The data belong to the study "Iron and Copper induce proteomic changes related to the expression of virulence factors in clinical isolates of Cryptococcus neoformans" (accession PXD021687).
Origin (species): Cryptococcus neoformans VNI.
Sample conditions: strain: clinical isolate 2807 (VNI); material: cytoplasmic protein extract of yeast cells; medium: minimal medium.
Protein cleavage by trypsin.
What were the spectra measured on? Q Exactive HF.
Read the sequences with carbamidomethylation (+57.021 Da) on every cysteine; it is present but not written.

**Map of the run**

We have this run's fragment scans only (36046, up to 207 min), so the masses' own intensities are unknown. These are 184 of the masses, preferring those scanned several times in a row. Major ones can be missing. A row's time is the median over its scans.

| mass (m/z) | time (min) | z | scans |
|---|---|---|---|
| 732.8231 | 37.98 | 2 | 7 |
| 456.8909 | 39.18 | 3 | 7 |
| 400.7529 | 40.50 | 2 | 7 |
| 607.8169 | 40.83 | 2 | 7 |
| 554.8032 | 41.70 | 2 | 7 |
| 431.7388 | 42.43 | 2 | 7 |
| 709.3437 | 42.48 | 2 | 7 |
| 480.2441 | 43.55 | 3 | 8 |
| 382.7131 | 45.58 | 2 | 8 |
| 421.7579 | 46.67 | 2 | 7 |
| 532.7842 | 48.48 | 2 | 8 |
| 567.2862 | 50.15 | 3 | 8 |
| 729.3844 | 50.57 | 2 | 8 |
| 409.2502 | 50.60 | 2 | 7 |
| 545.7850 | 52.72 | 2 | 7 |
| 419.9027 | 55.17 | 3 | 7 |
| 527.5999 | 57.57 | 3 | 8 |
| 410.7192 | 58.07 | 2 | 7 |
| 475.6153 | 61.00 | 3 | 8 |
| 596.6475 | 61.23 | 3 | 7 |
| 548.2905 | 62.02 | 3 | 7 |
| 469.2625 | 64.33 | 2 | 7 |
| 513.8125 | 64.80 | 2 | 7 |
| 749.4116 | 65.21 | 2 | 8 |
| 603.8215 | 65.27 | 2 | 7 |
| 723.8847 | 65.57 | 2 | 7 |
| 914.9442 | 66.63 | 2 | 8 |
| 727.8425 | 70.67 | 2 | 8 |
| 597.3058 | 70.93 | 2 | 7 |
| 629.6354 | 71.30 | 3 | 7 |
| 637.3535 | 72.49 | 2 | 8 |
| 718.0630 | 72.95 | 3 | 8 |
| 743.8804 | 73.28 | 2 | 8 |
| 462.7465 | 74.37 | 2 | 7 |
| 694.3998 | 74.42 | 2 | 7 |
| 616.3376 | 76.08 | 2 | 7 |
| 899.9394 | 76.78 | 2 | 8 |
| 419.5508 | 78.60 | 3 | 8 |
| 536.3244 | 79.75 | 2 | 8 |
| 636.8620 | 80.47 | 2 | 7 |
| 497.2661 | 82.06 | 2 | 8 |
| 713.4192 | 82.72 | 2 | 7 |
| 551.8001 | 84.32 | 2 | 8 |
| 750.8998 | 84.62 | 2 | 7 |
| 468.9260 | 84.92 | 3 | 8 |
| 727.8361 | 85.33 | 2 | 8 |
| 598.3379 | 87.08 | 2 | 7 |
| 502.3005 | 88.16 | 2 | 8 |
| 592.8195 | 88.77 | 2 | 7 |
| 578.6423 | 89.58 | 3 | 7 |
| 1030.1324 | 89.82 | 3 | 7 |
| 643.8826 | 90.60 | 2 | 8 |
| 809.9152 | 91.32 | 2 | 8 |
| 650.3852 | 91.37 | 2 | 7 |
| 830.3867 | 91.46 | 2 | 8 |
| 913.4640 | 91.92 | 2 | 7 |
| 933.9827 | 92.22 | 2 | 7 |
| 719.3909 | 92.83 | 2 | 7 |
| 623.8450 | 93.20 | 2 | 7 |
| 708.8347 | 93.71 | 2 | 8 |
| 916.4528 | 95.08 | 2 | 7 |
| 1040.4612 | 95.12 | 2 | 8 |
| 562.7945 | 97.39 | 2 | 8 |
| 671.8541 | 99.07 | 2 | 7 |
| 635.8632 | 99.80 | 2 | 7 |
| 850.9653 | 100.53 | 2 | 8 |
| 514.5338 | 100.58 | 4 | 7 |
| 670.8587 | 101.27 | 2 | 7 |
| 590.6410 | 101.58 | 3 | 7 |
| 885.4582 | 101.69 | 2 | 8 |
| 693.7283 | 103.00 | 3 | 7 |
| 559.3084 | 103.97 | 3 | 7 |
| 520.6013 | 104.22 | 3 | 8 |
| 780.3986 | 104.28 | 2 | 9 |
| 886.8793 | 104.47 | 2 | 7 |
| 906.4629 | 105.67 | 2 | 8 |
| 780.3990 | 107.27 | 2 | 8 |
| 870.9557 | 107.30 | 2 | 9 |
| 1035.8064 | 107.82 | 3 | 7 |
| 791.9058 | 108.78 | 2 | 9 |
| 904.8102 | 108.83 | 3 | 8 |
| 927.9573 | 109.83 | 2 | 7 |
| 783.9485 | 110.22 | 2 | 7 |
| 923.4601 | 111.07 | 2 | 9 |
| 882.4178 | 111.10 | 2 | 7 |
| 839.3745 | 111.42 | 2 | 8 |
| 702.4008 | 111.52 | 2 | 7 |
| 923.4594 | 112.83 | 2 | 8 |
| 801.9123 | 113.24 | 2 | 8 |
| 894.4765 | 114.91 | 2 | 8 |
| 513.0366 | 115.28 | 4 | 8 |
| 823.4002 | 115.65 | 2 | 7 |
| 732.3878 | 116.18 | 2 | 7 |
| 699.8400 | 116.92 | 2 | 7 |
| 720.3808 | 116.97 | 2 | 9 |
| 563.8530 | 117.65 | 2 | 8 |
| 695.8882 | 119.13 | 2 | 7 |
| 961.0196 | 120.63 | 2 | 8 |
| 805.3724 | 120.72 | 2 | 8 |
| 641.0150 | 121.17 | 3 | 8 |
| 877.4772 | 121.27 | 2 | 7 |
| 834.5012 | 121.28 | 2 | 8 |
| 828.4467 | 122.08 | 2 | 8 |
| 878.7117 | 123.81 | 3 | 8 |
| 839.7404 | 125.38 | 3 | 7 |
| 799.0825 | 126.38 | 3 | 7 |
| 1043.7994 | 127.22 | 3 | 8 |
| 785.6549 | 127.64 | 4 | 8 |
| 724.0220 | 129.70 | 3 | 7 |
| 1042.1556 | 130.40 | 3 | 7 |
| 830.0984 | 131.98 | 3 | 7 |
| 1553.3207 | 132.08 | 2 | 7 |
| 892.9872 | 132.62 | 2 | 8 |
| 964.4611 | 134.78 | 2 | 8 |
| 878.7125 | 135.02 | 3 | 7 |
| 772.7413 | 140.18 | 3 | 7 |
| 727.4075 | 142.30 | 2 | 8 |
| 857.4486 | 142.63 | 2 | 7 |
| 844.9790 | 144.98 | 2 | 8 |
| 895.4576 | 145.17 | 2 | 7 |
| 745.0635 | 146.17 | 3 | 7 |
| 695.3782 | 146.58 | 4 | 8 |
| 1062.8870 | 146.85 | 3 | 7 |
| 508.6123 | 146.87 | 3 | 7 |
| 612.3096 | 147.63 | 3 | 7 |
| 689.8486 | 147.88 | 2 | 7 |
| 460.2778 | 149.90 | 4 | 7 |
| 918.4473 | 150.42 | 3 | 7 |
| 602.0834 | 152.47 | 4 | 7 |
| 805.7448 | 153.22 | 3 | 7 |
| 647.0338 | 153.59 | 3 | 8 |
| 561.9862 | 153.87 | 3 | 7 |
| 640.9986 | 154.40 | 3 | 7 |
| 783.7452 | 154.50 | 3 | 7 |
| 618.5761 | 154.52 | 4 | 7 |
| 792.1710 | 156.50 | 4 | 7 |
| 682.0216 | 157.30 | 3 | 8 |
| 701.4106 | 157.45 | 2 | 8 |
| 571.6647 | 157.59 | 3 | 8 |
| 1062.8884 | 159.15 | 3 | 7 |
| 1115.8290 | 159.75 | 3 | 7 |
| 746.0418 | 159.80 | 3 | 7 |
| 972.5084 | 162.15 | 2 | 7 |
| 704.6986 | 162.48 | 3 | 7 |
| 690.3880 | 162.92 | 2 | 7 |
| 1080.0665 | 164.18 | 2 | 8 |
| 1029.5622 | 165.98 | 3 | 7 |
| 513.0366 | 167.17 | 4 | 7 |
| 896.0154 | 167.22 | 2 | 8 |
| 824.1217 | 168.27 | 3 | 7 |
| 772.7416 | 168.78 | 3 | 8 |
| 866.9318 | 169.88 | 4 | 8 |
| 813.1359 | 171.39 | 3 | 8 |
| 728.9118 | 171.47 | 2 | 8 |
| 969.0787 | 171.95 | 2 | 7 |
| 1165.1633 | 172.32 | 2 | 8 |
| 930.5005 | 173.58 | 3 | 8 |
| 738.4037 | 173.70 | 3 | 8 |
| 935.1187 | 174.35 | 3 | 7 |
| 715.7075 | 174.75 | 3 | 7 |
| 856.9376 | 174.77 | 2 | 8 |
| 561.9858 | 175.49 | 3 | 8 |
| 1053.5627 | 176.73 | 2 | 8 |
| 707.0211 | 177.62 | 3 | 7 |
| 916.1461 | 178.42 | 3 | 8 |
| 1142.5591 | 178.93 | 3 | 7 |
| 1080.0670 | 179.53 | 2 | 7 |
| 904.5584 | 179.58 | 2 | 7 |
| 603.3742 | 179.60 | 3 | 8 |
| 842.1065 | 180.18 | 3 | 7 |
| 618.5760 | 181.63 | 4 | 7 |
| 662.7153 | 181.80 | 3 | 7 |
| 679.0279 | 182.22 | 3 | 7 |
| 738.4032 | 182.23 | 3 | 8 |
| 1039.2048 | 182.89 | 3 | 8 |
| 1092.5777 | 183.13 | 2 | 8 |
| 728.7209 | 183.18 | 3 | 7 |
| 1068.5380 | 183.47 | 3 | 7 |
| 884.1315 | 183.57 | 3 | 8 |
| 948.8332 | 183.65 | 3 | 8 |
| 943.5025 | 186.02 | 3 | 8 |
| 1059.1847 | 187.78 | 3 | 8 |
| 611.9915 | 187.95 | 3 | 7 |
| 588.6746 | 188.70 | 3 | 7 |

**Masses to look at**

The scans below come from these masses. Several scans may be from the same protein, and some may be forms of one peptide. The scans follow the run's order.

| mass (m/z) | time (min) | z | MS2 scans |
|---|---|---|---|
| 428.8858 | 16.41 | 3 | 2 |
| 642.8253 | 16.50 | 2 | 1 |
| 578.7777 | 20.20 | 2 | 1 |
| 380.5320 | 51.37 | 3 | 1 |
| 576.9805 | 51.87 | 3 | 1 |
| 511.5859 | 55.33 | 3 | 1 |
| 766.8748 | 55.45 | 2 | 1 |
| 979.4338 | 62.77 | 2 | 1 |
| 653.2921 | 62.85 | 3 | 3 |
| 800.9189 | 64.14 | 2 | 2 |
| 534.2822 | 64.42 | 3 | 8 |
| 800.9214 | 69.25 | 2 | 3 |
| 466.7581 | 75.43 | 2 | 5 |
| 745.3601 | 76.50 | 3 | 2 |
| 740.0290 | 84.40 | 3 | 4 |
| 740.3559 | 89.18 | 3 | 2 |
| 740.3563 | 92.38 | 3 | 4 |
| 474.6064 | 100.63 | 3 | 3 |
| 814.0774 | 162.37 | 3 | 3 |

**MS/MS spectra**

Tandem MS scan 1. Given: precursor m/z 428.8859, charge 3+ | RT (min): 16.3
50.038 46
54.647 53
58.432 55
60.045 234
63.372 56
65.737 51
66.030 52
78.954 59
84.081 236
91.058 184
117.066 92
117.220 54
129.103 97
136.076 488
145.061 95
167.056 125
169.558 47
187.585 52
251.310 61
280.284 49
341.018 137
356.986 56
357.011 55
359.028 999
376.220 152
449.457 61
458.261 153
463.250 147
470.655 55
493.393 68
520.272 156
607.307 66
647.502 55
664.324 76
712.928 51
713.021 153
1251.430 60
Match: KIESYGSGSGATK
Certainty: near certain, 99%
Explained peaks:
136.076	immonium Y
84.081	immonium K-17
60.045	immonium S
520.272	y6
458.261	b4
376.220	y4
463.250	y5
129.103	y1-18
664.324	y8
607.307	y7

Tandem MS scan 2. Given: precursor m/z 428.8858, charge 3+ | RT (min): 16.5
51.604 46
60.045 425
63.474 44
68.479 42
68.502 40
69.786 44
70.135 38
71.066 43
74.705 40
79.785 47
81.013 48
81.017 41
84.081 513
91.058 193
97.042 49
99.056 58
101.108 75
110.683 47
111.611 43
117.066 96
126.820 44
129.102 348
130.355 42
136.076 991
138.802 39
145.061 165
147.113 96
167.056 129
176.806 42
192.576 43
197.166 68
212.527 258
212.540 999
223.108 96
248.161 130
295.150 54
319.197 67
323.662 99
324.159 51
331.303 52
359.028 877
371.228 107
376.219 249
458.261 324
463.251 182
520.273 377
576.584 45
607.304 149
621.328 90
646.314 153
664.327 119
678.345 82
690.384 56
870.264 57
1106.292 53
Same precursor as scan 1 and at about the same time. The peaks in common include scan 1's b4, y4, y5, y6, y7 and y8.
Match: KIESYGSGSGATK
Certainty: near certain, 99%
Explained peaks:
136.076	immonium Y
84.081	immonium K-17
60.045	immonium S
520.273	y6
129.102	y1-18
458.261	b4
376.219	y4
463.251	y5
646.314	y8-18
607.304	y7
248.161	y2
664.327	y8
371.228	b3
323.662	y8-18^2
147.113	y1
621.328	b5
678.345	b6
101.108	a1
319.197	y3
295.150	y7-18^2

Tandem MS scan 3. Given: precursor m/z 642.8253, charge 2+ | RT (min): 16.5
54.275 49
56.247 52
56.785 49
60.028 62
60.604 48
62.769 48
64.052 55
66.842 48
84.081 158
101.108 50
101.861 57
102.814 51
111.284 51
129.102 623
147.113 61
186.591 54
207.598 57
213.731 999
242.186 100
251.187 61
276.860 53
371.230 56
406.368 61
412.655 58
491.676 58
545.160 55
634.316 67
Match: KIESYGSGSGATK
Certainty: very likely, 90%
Explained peaks:
129.102	y1-18
84.081	immonium K-17
242.186	b2
634.316	parent-17^2
147.113	y1
371.230	b3
101.108	a1

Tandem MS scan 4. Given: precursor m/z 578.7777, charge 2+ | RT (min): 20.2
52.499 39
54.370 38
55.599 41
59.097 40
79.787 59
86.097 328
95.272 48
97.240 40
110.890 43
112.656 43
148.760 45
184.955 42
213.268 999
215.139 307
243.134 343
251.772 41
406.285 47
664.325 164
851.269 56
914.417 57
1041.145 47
Match: IESYGSGSGATK
Certainty: toss-up, 60%
Explained peaks:
243.134	b2
86.097	immonium L/I
215.139	a2
664.325	y8
914.417	y10

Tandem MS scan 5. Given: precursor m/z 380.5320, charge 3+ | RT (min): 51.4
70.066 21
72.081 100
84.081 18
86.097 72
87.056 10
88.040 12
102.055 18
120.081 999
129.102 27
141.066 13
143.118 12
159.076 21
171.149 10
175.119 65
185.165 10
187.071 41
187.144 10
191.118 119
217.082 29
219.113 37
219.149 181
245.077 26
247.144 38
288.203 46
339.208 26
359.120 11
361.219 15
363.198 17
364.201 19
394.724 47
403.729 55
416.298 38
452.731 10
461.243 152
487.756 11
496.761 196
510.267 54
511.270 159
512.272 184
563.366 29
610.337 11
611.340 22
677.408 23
Match: FADENFKLR
Certainty: near certain, 99%
Explained peaks:
120.081	immonium F
496.761	y8^2
461.243	y7^2
191.118	a2
86.097	immonium L/I
175.119	y1
403.729	y6^2
394.724	y6-18^2
288.203	y2
187.071	int(AD)
416.298	y3
219.113	b2
563.366	y4
217.082	int(DE-28)
245.077	int(DE)
339.208	y5^2
677.408	y5
159.076	int(AD-28)
84.081	immonium K-17
102.055	immonium E
88.040	immonium D
487.756	y8-18^2
359.120	int(DEN)
452.731	y7-17^2
87.056	immonium N

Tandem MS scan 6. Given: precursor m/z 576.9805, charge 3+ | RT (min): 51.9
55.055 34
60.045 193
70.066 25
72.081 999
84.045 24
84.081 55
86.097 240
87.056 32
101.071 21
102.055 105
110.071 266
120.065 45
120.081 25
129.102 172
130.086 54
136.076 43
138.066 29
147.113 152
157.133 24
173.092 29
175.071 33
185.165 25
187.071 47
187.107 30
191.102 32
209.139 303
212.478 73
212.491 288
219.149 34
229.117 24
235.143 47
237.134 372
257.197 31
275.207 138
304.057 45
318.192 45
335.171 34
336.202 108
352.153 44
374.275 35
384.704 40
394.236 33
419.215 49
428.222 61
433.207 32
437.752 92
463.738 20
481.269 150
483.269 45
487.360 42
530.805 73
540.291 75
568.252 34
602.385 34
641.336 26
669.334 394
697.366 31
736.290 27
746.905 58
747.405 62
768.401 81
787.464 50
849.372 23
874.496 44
Match: HVVFGEVSSGQDLVKK
Certainty: near certain, 99%
Explained peaks:
72.081	immonium V
669.334	b6
237.134	b2
209.139	a2
110.071	immonium H
86.097	immonium L/I
60.045	immonium S
129.102	y1-18
147.113	y1
481.269	y9^2
275.207	y2
336.202	b3
102.055	immonium E
437.752	y8^2
768.401	b7
540.291	b5
530.805	y10^2
747.405	y14^2 isotope
428.222	b8^2
746.905	y14^2
84.081	immonium K-17
130.086	y1-17
787.464	y7
419.215	b8-18^2
187.071	int(GE)
318.192	b3-18
483.269	b4
874.496	y8
487.360	y4
384.704	b7^2
374.275	y3
602.385	y5
335.171	b6^2
394.236	y7^2
175.071	int(SS)
433.207	int(VFGE)
697.366	y13^2
257.197	y2-18
187.107	int(VS)
641.336	a6
120.081	immonium F
84.045	immonium E-18
229.117	int(EV)
101.071	immonium Q

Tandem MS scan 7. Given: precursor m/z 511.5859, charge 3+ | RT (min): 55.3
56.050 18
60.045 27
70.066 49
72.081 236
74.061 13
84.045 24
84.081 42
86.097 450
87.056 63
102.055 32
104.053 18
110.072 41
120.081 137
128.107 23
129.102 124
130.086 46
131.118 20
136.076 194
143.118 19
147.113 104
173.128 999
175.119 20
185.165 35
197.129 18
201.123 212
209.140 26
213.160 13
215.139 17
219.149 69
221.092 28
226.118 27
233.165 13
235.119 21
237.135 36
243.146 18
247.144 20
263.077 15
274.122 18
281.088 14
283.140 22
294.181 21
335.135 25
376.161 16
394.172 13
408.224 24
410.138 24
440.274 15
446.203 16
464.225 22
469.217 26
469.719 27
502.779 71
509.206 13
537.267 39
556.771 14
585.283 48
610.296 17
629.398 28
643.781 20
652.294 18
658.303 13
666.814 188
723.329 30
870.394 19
Match: SIYGNKFADENFK
Certainty: near certain, 99%
Explained peaks:
173.128	a2
86.097	immonium L/I
201.123	b2
136.076	immonium Y
666.814	y11^2
120.081	immonium F
129.102	y1-18
147.113	y1
87.056	immonium N
585.283	y10^2
130.086	y1-17
84.081	immonium K-17
537.267	y4
102.055	immonium E
723.329	y6
221.092	int(YG)
60.045	a1
335.135	int(YGN)
408.224	y3
84.045	immonium E-18
294.181	y2
870.394	y7
652.294	y5
243.146	int(NK)
556.771	y9^2
74.061	y1^2
658.303	y11-17^2

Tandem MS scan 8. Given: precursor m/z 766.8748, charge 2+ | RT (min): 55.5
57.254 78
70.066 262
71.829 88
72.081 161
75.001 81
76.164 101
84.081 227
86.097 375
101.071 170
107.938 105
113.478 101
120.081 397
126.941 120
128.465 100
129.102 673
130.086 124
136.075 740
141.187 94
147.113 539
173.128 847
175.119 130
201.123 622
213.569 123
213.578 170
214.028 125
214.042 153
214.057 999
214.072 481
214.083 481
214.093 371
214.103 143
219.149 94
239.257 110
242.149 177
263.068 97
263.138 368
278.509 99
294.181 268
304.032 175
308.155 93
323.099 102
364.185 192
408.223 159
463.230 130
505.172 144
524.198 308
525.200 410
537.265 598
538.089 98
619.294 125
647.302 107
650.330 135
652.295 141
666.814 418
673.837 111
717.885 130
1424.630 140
The same neutral mass as scan 7, at another charge and at about the same time. The peaks in common include that scan's b2, y1, y2, y3, y4, y5 and y11^2.
Match: SIYGNKFADENFK
Certainty: near certain, 99%
Explained peaks:
173.128	a2
136.075	immonium Y
129.102	y1-18
201.123	b2
537.265	y4
147.113	y1
666.814	y11^2
120.081	immonium F
86.097	immonium L/I
294.181	y2
84.081	immonium K-17
364.185	b3
408.223	y3
652.295	y5
463.230	int(YGNK)
130.086	y1-17

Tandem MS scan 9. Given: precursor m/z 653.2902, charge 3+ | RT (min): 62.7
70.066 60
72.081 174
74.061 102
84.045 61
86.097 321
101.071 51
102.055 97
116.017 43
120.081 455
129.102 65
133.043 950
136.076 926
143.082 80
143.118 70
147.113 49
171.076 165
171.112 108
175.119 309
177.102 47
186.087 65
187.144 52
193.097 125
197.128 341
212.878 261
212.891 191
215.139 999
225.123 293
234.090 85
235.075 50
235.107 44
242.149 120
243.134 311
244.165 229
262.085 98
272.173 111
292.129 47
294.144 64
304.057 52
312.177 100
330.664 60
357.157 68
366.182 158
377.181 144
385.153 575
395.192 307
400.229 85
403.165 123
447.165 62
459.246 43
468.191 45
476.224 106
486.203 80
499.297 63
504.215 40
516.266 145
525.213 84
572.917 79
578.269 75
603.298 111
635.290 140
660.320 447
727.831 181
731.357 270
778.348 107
Match: ELCTGQNGFGYAGSGFHR
Certainty: near certain, 99%
Explained peaks:
215.139	a2
133.043	immonium C(cam)
136.076	immonium Y
385.153	b3-18
120.081	immonium F
660.320	y6
86.097	immonium L/I
243.134	b2
175.119	y1
225.123	b2-18
731.357	y7
727.831	y14^2
366.182	y7^2
516.266	y4
635.290	y12^2
403.165	b3
603.298	y5
778.348	y15^2
476.224	y9^2
74.061	immonium T
312.177	y2
262.085	int(CT)
102.055	a1
234.090	int(CT-28)
486.203	b4-18
578.269	y11^2
186.087	int(GQ)
447.165	int(CTGQ)
84.045	immonium E-18
330.664	y6^2
101.071	immonium Q
292.129	int(GYA)
235.107	int(YA)
459.246	y3
504.215	b4

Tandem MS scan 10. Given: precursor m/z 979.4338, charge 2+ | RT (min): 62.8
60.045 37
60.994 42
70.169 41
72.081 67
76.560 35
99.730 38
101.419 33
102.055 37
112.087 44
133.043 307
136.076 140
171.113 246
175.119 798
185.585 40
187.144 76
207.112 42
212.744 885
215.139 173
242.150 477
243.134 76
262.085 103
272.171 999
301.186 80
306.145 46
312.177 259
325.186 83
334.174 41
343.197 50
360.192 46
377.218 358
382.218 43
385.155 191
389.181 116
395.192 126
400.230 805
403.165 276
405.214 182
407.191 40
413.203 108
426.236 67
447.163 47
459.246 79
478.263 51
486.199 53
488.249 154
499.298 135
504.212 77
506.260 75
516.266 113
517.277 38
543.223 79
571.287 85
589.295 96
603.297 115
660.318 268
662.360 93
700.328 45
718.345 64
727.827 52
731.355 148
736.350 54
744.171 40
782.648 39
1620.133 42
The same neutral mass as scan 9, in a different charge state and at about the same time. Shared peaks include scan 9's y1, y2, y3, y4, y5, y6, y7 and y14^2.
Match: ELCTGQNGFGYAGSGFHR
Certainty: near certain, 99%
Explained peaks:
175.119	y1
133.043	immonium C(cam)
403.165	b3
660.318	y6
312.177	y2
385.155	b3-18
215.139	a2
731.355	y7
136.076	immonium Y
603.297	y5
516.266	y4
459.246	y3
543.223	b5-18
504.212	b4
243.134	b2
486.199	b4-18
727.827	y14^2
447.163	int(CTGQ)
112.087	immonium R-17
102.055	a1
60.045	immonium S

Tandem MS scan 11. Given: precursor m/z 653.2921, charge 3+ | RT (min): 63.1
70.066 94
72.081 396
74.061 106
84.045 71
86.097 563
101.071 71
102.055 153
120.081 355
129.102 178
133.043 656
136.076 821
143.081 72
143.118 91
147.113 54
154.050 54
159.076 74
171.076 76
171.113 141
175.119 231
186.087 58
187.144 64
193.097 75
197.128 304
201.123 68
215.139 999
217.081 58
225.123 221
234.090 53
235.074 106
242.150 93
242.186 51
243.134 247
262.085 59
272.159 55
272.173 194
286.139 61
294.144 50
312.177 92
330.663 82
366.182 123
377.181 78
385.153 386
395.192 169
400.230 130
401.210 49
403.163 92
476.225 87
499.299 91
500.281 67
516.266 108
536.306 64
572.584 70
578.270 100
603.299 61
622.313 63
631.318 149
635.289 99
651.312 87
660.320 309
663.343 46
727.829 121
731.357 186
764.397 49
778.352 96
The same neutral mass as scan 10, in a different charge state and at about the same time. Shared peaks include that scan's b3, y1, y2, y4, y5, y6, y7 and y14^2.
Match: ELCTGQNGFGYAGSGFHR
Certainty: near certain, 99%
Explained peaks:
215.139	a2
136.076	immonium Y
133.043	immonium C(cam)
86.097	immonium L/I
385.153	b3-18
120.081	immonium F
660.320	y6
243.134	b2
175.119	y1
225.123	b2-18
731.357	y7
102.055	a1
366.182	y7^2
727.829	y14^2
516.266	y4
74.061	immonium T
578.270	y11^2
635.289	y12^2
778.352	y15^2
312.177	y2
403.163	b3
476.225	y9^2
330.663	y6^2
159.076	int(TG)
84.045	immonium E-18
101.071	immonium Q
572.584	y16^3
603.299	y5
262.085	int(CT)
186.087	int(GQ)
234.090	int(CT-28)

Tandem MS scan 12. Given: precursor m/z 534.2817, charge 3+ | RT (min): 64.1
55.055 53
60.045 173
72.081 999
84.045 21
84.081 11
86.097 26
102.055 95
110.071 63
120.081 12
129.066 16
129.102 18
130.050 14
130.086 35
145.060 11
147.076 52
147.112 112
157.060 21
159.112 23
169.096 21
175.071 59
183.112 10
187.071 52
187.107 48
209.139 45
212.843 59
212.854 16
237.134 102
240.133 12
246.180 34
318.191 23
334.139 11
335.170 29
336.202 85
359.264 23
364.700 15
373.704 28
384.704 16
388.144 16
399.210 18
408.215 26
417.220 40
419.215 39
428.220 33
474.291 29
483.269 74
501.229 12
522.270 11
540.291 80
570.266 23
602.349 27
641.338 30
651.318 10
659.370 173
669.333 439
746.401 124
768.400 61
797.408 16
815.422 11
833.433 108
Relative to scan 6, the neutral mass is about 128.10 Da lighter. The peaks in common include that scan's b4, b5, b6, b6^2, b7, b7^2, b8^2 and y1. Shifted by that mass: that scan's y3 to 246.180 (y2 here), y4 to 359.264 (y3 here), y5 to 474.291 (y4 here), y7 to 659.370 (y6 here), y8 to 746.401 (y7 here).
Match: HVVFGEVSSGQDLVK
Certainty: near certain, 99%
Explained peaks:
72.081	immonium V
669.333	b6
659.370	y6
60.045	immonium S
746.401	y7
147.112	y1
833.433	y8
237.134	b2
102.055	immonium E
336.202	b3
540.291	b5
483.269	b4
110.071	immonium H
768.400	b7
175.071	int(SS)
147.076	int(SS-28)
187.071	int(GE)
187.107	int(VS)
209.139	a2
417.220	y8^2
419.215	b8-18^2
130.086	y1-17
246.180	y2
428.220	b8^2
641.338	a6
335.170	b6^2
474.291	y4
373.704	y7^2
602.349	y5
408.215	y8-18^2
86.097	immonium L/I
359.264	y3
318.191	b3-18
159.112	int(VS-28)
84.045	immonium E-18
169.096	int(VS-18)
157.060	int(SS-18)
129.102	y1-18
388.144	int(SGQD)
384.704	b7^2
364.700	y7-18^2
120.081	immonium F
815.422	y8-18
84.081	immonium K-17
522.270	y10-18^2
145.060	int(SG)
334.139	int(FGE)
651.318	b6-18

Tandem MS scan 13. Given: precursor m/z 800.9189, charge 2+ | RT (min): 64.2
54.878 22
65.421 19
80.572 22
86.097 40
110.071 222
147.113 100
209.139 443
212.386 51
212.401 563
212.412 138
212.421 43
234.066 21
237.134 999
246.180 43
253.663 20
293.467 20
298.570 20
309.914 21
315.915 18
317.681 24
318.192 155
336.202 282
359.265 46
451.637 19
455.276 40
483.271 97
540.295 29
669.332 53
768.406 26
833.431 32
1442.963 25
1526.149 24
The same neutral mass as scan 12, in a different charge state and at about the same time. Shared peaks include that scan's b4, b5, b6, b7, y1, y2, y3 and y8.
Match: HVVFGEVSSGQDLVK
Certainty: near certain, 99%
Explained peaks:
237.134	b2
209.139	a2
336.202	b3
110.071	immonium H
318.192	b3-18
147.113	y1
483.271	b4
669.332	b6
359.265	y3
246.180	y2
455.276	a4
86.097	immonium L/I
833.431	y8
540.295	b5
768.406	b7

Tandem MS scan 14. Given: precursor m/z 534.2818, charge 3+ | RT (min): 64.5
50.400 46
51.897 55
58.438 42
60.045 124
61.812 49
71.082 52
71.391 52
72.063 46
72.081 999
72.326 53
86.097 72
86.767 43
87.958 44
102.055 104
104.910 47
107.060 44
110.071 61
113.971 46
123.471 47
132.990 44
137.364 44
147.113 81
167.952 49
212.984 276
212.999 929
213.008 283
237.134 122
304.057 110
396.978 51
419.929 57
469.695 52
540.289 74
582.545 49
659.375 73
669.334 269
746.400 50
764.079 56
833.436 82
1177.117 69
The same precursor as scan 12 and at about the same time. Shared peaks include that scan's b2, b5, b6, y1, y6, y7 and y8.
Match: HVVFGEVSSGQDLVK
Certainty: near certain, 99%
Explained peaks:
72.081	immonium V
669.334	b6
60.045	immonium S
237.134	b2
102.055	immonium E
833.436	y8
147.113	y1
540.289	b5
659.375	y6
86.097	immonium L/I
110.071	immonium H
746.400	y7

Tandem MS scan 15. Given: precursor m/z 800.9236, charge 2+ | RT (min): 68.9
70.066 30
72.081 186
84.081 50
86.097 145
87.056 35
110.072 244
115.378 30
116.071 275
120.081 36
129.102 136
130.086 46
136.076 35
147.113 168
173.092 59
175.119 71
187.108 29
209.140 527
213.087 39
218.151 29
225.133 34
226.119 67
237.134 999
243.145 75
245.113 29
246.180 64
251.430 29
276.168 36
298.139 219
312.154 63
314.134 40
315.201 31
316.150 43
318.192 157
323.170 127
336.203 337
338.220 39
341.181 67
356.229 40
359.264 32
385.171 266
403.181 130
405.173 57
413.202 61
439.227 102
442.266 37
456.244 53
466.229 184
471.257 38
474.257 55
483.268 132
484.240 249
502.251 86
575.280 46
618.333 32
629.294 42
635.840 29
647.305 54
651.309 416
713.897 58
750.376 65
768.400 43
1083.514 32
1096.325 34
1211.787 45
The same neutral mass as scan 12, at another charge, but 5 min later. Shared peaks include that scan's b2, b3, b4, b7, y1, y2 and y3.
Match: HVVFGEVSSGQDLVK
Certainty: near certain, 99%
Explained peaks:
237.134	b2
209.140	a2
336.203	b3
110.072	immonium H
298.139	int(EVS-18)
72.081	immonium V
147.113	y1
318.192	b3-18
86.097	immonium L/I
129.102	y1-18
483.268	b4
403.181	int(EVSS)
246.180	y2
456.244	int(QDLV)
84.081	immonium K-17
130.086	y1-17
768.400	b7
316.150	int(EVS)
120.081	immonium F
359.264	y3
187.108	int(VS)

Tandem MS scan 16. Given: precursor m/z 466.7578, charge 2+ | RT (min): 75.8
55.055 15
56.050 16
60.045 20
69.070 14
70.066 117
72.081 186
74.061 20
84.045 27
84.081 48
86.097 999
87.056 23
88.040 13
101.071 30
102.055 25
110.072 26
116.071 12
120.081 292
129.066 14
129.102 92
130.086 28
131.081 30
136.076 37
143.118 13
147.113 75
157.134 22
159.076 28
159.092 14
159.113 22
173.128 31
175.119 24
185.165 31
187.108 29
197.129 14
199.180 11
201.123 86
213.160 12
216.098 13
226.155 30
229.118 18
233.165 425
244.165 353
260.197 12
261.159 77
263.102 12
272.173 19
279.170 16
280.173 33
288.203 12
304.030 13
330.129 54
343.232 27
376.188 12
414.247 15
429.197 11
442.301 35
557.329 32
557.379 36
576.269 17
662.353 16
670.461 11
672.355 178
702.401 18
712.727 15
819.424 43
Match: LFDDVVPK
Certainty: near certain, 99%
Explained peaks:
86.097	immonium L/I
233.165	a2
244.165	y2
120.081	immonium F
72.081	immonium V
672.355	y6
70.066	immonium P
129.102	y1-18
261.159	b2
147.113	y1
330.129	int(DDV)
84.081	immonium K-17
819.424	y7
442.301	y4
557.329	y5
226.155	y2-18
130.086	y1-17
343.232	y3
279.170	y5^2
197.129	int(VP)
88.040	immonium D
263.102	int(FD)
376.188	b3
429.197	int(DDVV)

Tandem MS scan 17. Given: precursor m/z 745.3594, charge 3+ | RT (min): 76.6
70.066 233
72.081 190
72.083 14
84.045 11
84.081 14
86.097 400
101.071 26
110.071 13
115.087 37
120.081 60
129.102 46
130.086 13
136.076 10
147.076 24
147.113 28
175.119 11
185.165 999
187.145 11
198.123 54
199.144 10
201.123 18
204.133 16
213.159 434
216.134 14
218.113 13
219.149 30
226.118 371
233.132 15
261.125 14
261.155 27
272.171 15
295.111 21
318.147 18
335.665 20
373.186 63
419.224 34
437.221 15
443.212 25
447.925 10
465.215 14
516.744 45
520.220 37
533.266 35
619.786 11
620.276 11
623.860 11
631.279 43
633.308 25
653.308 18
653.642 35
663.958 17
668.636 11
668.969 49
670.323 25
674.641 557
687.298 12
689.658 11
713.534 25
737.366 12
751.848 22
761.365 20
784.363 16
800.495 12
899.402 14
Match: VIPQFM[+15.9949]LQGGDFTNHNGTGGK
Certainty: near certain, 99%
Explained peaks:
185.165	a2
674.641	y19^3
213.159	b2
86.097	immonium L/I
226.118	int(PQ)
70.066	immonium P
72.081	immonium V
373.186	int(PQF)
120.081	immonium F
198.123	int(PQ-28)
129.102	y1-18
516.744	y10^2
631.279	y13^2
520.220	int(PQFM[+15.9949])
533.266	y6
419.224	y5
147.113	y1
261.155	y3
101.071	immonium Q
670.323	y7
443.212	y9^2
633.308	int(PQFM[+15.9949]L)
751.848	y15^2
295.111	int(FM[+15.9949])
761.365	int(PQFM[+15.9949]LQ)
335.665	y7^2
204.133	y2
784.363	y8
233.132	int(M[+15.9949]L-28)
261.125	int(M[+15.9949]L)
84.081	immonium K-17
110.071	immonium H
130.086	y1-17
84.045	immonium Q-17

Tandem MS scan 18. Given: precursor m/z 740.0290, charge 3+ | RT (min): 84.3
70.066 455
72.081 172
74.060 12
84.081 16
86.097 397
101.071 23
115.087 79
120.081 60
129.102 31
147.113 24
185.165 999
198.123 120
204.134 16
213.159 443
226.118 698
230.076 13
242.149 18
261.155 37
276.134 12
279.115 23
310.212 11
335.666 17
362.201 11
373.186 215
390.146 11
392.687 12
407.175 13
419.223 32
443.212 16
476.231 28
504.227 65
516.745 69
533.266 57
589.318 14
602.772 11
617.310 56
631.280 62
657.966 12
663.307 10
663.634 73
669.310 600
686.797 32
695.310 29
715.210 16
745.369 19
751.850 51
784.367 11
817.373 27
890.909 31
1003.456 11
Relative to scan 17, this peptide measures about 15.99 Da lighter. Shared peaks include scan 17's y5, y6, y7^2, y8, y9^2, y10^2, y13^2 and y15^2. Moved by the same mass, divided by the ion's charge: scan 17's y19^3 to 669.310.
Match: VIPQFMLQGGDFTNHNGTGGK
Certainty: near certain, 99%
Explained peaks:
185.165	a2
226.118	int(PQ)
669.310	y19^3
70.066	immonium P
213.159	b2
86.097	immonium L/I
373.186	int(PQF)
72.081	immonium V
198.123	int(PQ-28)
516.745	y10^2
504.227	int(PQFM)
631.280	y13^2
120.081	immonium F
533.266	y6
617.310	int(PQFML)
751.850	y15^2
261.155	y3
419.223	y5
686.797	y14-17^2
129.102	y1-18
890.909	y17^2
695.310	y14^2
817.373	y16^2
147.113	y1
279.115	int(FM)
101.071	immonium Q
745.369	int(PQFMLQ)
242.149	int(LQ)
335.666	y7^2
204.134	y2
443.212	y9^2
84.081	immonium K-17
230.076	int(GGD)
407.175	int(QFM)
392.687	y8^2
276.134	int(QF)
74.060	y1^2
602.772	y12^2
362.201	y4
784.367	y8
310.212	b3
1003.456	y19^2

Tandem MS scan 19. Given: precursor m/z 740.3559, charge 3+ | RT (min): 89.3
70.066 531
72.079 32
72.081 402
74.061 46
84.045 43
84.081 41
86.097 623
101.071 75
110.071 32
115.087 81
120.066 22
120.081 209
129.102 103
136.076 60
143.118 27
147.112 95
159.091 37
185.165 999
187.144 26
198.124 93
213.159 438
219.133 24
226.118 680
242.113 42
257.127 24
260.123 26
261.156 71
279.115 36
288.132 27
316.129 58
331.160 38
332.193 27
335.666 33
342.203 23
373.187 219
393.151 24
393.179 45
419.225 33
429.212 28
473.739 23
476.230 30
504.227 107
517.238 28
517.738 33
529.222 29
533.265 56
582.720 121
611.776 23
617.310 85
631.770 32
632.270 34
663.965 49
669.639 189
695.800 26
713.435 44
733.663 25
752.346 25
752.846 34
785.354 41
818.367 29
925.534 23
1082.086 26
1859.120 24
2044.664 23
Against scan 18, this peptide measures about 0.98 Da heavier. Shared peaks include scan 18's b2, y1, y1^2, y3, y5, y6 and y7^2. Moved by the same mass, divided by the ion's charge: that scan's y8 to 785.354, y8^2 to 393.179, y10^2 to 517.238, y13^2 to 631.770, y14^2 to 695.800.
Match: VIPQFMLQGGDFTN[+0.9840]HNGTGGK
Certainty: very likely, 95%
Explained peaks:
185.165	a2
226.118	int(PQ)
86.097	immonium L/I
70.066	immonium P
213.159	b2
72.081	immonium V
373.187	int(PQF)
120.081	immonium F
669.639	y19^3
504.227	int(PQFM)
129.102	y1-18
147.112	y1
198.124	int(PQ-28)
617.310	int(PQFML)
101.071	immonium Q
261.156	y3
533.265	y6
74.061	y1^2
393.179	y8^2
84.045	immonium Q-17
785.354	y8
84.081	immonium K-17
279.115	int(FM)
632.270	y13^2 isotope
752.846	y15^2 isotope
335.666	y7^2
517.738	y10^2 isotope
419.225	y5
110.071	immonium H
631.770	y13^2
517.238	y10^2
695.800	y14^2
752.346	y15^2

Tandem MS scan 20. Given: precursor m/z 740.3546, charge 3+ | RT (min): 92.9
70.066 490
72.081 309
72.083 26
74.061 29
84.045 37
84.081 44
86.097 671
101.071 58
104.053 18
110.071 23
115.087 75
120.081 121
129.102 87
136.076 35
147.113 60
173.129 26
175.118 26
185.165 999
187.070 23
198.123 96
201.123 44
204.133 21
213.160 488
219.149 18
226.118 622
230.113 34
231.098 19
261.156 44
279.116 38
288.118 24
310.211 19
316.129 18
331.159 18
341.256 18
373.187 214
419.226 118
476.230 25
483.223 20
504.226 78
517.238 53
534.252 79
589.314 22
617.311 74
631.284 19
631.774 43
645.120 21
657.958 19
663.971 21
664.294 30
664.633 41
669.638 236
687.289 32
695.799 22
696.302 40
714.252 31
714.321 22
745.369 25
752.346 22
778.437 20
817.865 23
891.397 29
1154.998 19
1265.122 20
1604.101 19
Same precursor as scan 19, but 4 min later. A modification may sit on another residue here, which would move the fragments between the two sites. Shared peaks include that scan's y1^2, y3, y5, y10^2, y13^2, y14^2, y15^2 and y19^3.
Match: VIPQFMLQGGDFTNHN[+0.9840]GTGGK
Certainty: near certain, 98%
Explained peaks:
185.165	a2
86.097	immonium L/I
226.118	int(PQ)
70.066	immonium P
213.160	b2
72.081	immonium V
669.638	y19^3
373.187	int(PQF)
120.081	immonium F
419.226	y5
198.123	int(PQ-28)
129.102	y1-18
534.252	y6
504.226	int(PQFM)
617.311	int(PQFML)
147.113	y1
101.071	immonium Q
517.238	y10^2
84.081	immonium K-17
261.156	y3
631.774	y13^2
279.116	int(FM)
84.045	immonium Q-17
687.289	y14-17^2
74.061	y1^2
891.397	y17^2
745.369	int(PQFMLQ)
817.865	y16^2
110.071	immonium H
695.799	y14^2
752.346	y15^2
204.133	y2
310.211	b3
104.053	immonium M

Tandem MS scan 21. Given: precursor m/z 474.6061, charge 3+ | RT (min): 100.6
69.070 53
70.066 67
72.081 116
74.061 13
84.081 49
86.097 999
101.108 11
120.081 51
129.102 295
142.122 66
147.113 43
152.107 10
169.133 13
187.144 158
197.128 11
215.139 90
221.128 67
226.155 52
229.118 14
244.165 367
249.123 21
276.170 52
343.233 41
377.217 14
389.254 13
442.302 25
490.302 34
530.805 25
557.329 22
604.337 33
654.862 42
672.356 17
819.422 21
Relative to scan 16, the neutral mass is about 489.30 Da heavier. Recurring here: scan 16's y1, y2, y3, y4, y5, y6 and y7.
Match: ITFKLFDDVVPK
Certainty: near certain, 99%
Explained peaks:
86.097	immonium L/I
244.165	y2
129.102	y1-18
187.144	a2
72.081	immonium V
215.139	b2
70.066	immonium P
221.128	int(TF-28)
226.155	y2-18
276.170	int(FK)
120.081	immonium F
84.081	immonium K-17
147.113	y1
654.862	y11^2
343.233	y3
490.302	b4
604.337	y10^2
442.302	y4
530.805	y9^2
557.329	y5
249.123	int(TF)
819.422	y7
672.356	y6
377.217	int(TFK)
74.061	y1^2
389.254	int(FKL)
101.108	immonium K
197.128	b2-18

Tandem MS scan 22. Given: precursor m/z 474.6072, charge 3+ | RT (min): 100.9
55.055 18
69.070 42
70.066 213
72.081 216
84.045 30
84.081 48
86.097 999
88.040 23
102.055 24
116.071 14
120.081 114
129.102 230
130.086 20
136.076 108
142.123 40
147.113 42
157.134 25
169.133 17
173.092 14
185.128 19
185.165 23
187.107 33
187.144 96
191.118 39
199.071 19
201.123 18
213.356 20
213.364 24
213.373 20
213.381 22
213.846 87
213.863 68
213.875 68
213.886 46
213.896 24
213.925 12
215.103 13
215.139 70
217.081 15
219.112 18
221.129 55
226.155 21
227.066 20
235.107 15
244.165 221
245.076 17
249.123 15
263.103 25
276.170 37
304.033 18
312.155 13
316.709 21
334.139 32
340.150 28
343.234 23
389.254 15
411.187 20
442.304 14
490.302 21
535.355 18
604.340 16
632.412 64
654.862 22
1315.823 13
The same precursor as scan 21 and at about the same time. The peaks in common include scan 21's b2, b4, y1, y2, y3, y4, y10^2 and y11^2.
Match: ITFKLFDDVVPK
Certainty: near certain, 99%
Explained peaks:
86.097	immonium L/I
129.102	y1-18
244.165	y2
72.081	immonium V
70.066	immonium P
120.081	immonium F
187.144	a2
215.139	b2
221.129	int(TF-28)
84.081	immonium K-17
147.113	y1
276.170	int(FK)
187.107	int(DV-28)
263.103	int(FD)
88.040	immonium D
343.234	y3
654.862	y11^2
226.155	y2-18
490.302	b4
130.086	y1-17
604.340	y10^2
235.107	int(FD-28)
249.123	int(TF)
389.254	int(FKL)
442.304	y4
215.103	int(DV)

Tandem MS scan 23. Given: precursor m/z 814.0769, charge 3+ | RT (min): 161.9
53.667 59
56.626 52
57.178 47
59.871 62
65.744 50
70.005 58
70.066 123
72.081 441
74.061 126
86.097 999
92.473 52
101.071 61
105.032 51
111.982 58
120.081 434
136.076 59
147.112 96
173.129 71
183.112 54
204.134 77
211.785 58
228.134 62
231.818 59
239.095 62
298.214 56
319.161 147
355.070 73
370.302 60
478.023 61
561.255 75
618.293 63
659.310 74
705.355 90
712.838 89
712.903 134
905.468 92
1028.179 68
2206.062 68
Match: AGPNTNGSQFFITTVVTSWLDGK
Certainty: toss-up, 60%
Explained peaks:
86.097	immonium L/I
72.081	immonium V
120.081	immonium F
319.161	y3
74.061	y1^2
70.066	immonium P
147.112	y1
905.468	y8
705.355	y6
204.134	y2
101.071	a2

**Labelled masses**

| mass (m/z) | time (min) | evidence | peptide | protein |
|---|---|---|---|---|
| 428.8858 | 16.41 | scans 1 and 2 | KIESYGSGSGATK | Peptidyl-prolyl cis-trans isomerase (J9VN56) |
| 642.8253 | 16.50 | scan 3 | KIESYGSGSGATK | Peptidyl-prolyl cis-trans isomerase (J9VN56) |
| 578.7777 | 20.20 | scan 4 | IESYGSGSGATK (uncertain) | Peptidyl-prolyl cis-trans isomerase (J9VN56), if the peptide is right |
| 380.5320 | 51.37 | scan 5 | FADENFKLR | Peptidyl-prolyl cis-trans isomerase (J9VN56) |
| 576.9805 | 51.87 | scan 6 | HVVFGEVSSGQDLVKK | Peptidyl-prolyl cis-trans isomerase (J9VN56) |
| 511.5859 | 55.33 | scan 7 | SIYGNKFADENFK | Peptidyl-prolyl cis-trans isomerase (J9VN56) |
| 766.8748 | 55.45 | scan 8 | SIYGNKFADENFK | Peptidyl-prolyl cis-trans isomerase (J9VN56) |
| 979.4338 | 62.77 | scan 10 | ELCTGQNGFGYAGSGFHR | Peptidyl-prolyl cis-trans isomerase (J9VN56) |
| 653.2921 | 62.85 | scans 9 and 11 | ELCTGQNGFGYAGSGFHR | Peptidyl-prolyl cis-trans isomerase (J9VN56) |
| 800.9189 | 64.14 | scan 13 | HVVFGEVSSGQDLVK | Peptidyl-prolyl cis-trans isomerase (J9VN56) |
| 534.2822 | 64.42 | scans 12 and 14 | HVVFGEVSSGQDLVK | Peptidyl-prolyl cis-trans isomerase (J9VN56) |
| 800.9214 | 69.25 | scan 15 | HVVFGEVSSGQDLVK | Peptidyl-prolyl cis-trans isomerase (J9VN56) |
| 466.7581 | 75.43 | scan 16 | LFDDVVPK | Peptidyl-prolyl cis-trans isomerase (J9VN56) |
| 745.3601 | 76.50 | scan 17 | VIPQFM[+15.9949]LQGGDFTNHNGTGGK | Peptidyl-prolyl cis-trans isomerase (J9VN56) |
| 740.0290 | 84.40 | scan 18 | VIPQFMLQGGDFTNHNGTGGK | Peptidyl-prolyl cis-trans isomerase (J9VN56) |
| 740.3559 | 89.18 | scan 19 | VIPQFMLQGGDFTN[+0.9840]HNGTGGK | Peptidyl-prolyl cis-trans isomerase (J9VN56) |
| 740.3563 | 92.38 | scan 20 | VIPQFMLQGGDFTNHN[+0.9840]GTGGK | Peptidyl-prolyl cis-trans isomerase (J9VN56) |
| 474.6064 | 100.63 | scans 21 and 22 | ITFKLFDDVVPK | Peptidyl-prolyl cis-trans isomerase (J9VN56) |
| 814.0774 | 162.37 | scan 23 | AGPNTNGSQFFITTVVTSWLDGK (uncertain) | Peptidyl-prolyl cis-trans isomerase (J9VN56), if the peptide is right |

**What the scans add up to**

- Scans 1, 2, 3, 5, 6, 7, 8, 9, 10, 11, 12, 13, 14, 15, 16, 17, 18, 19, 20, 21 and 22: 9 peptides of Peptidyl-prolyl cis-trans isomerase (CNAG_03627, J9VN56). These scans cover residues 18-29, 36-89 and 124-151 of its 162 residues. Scans 4 and 23 may belong here too.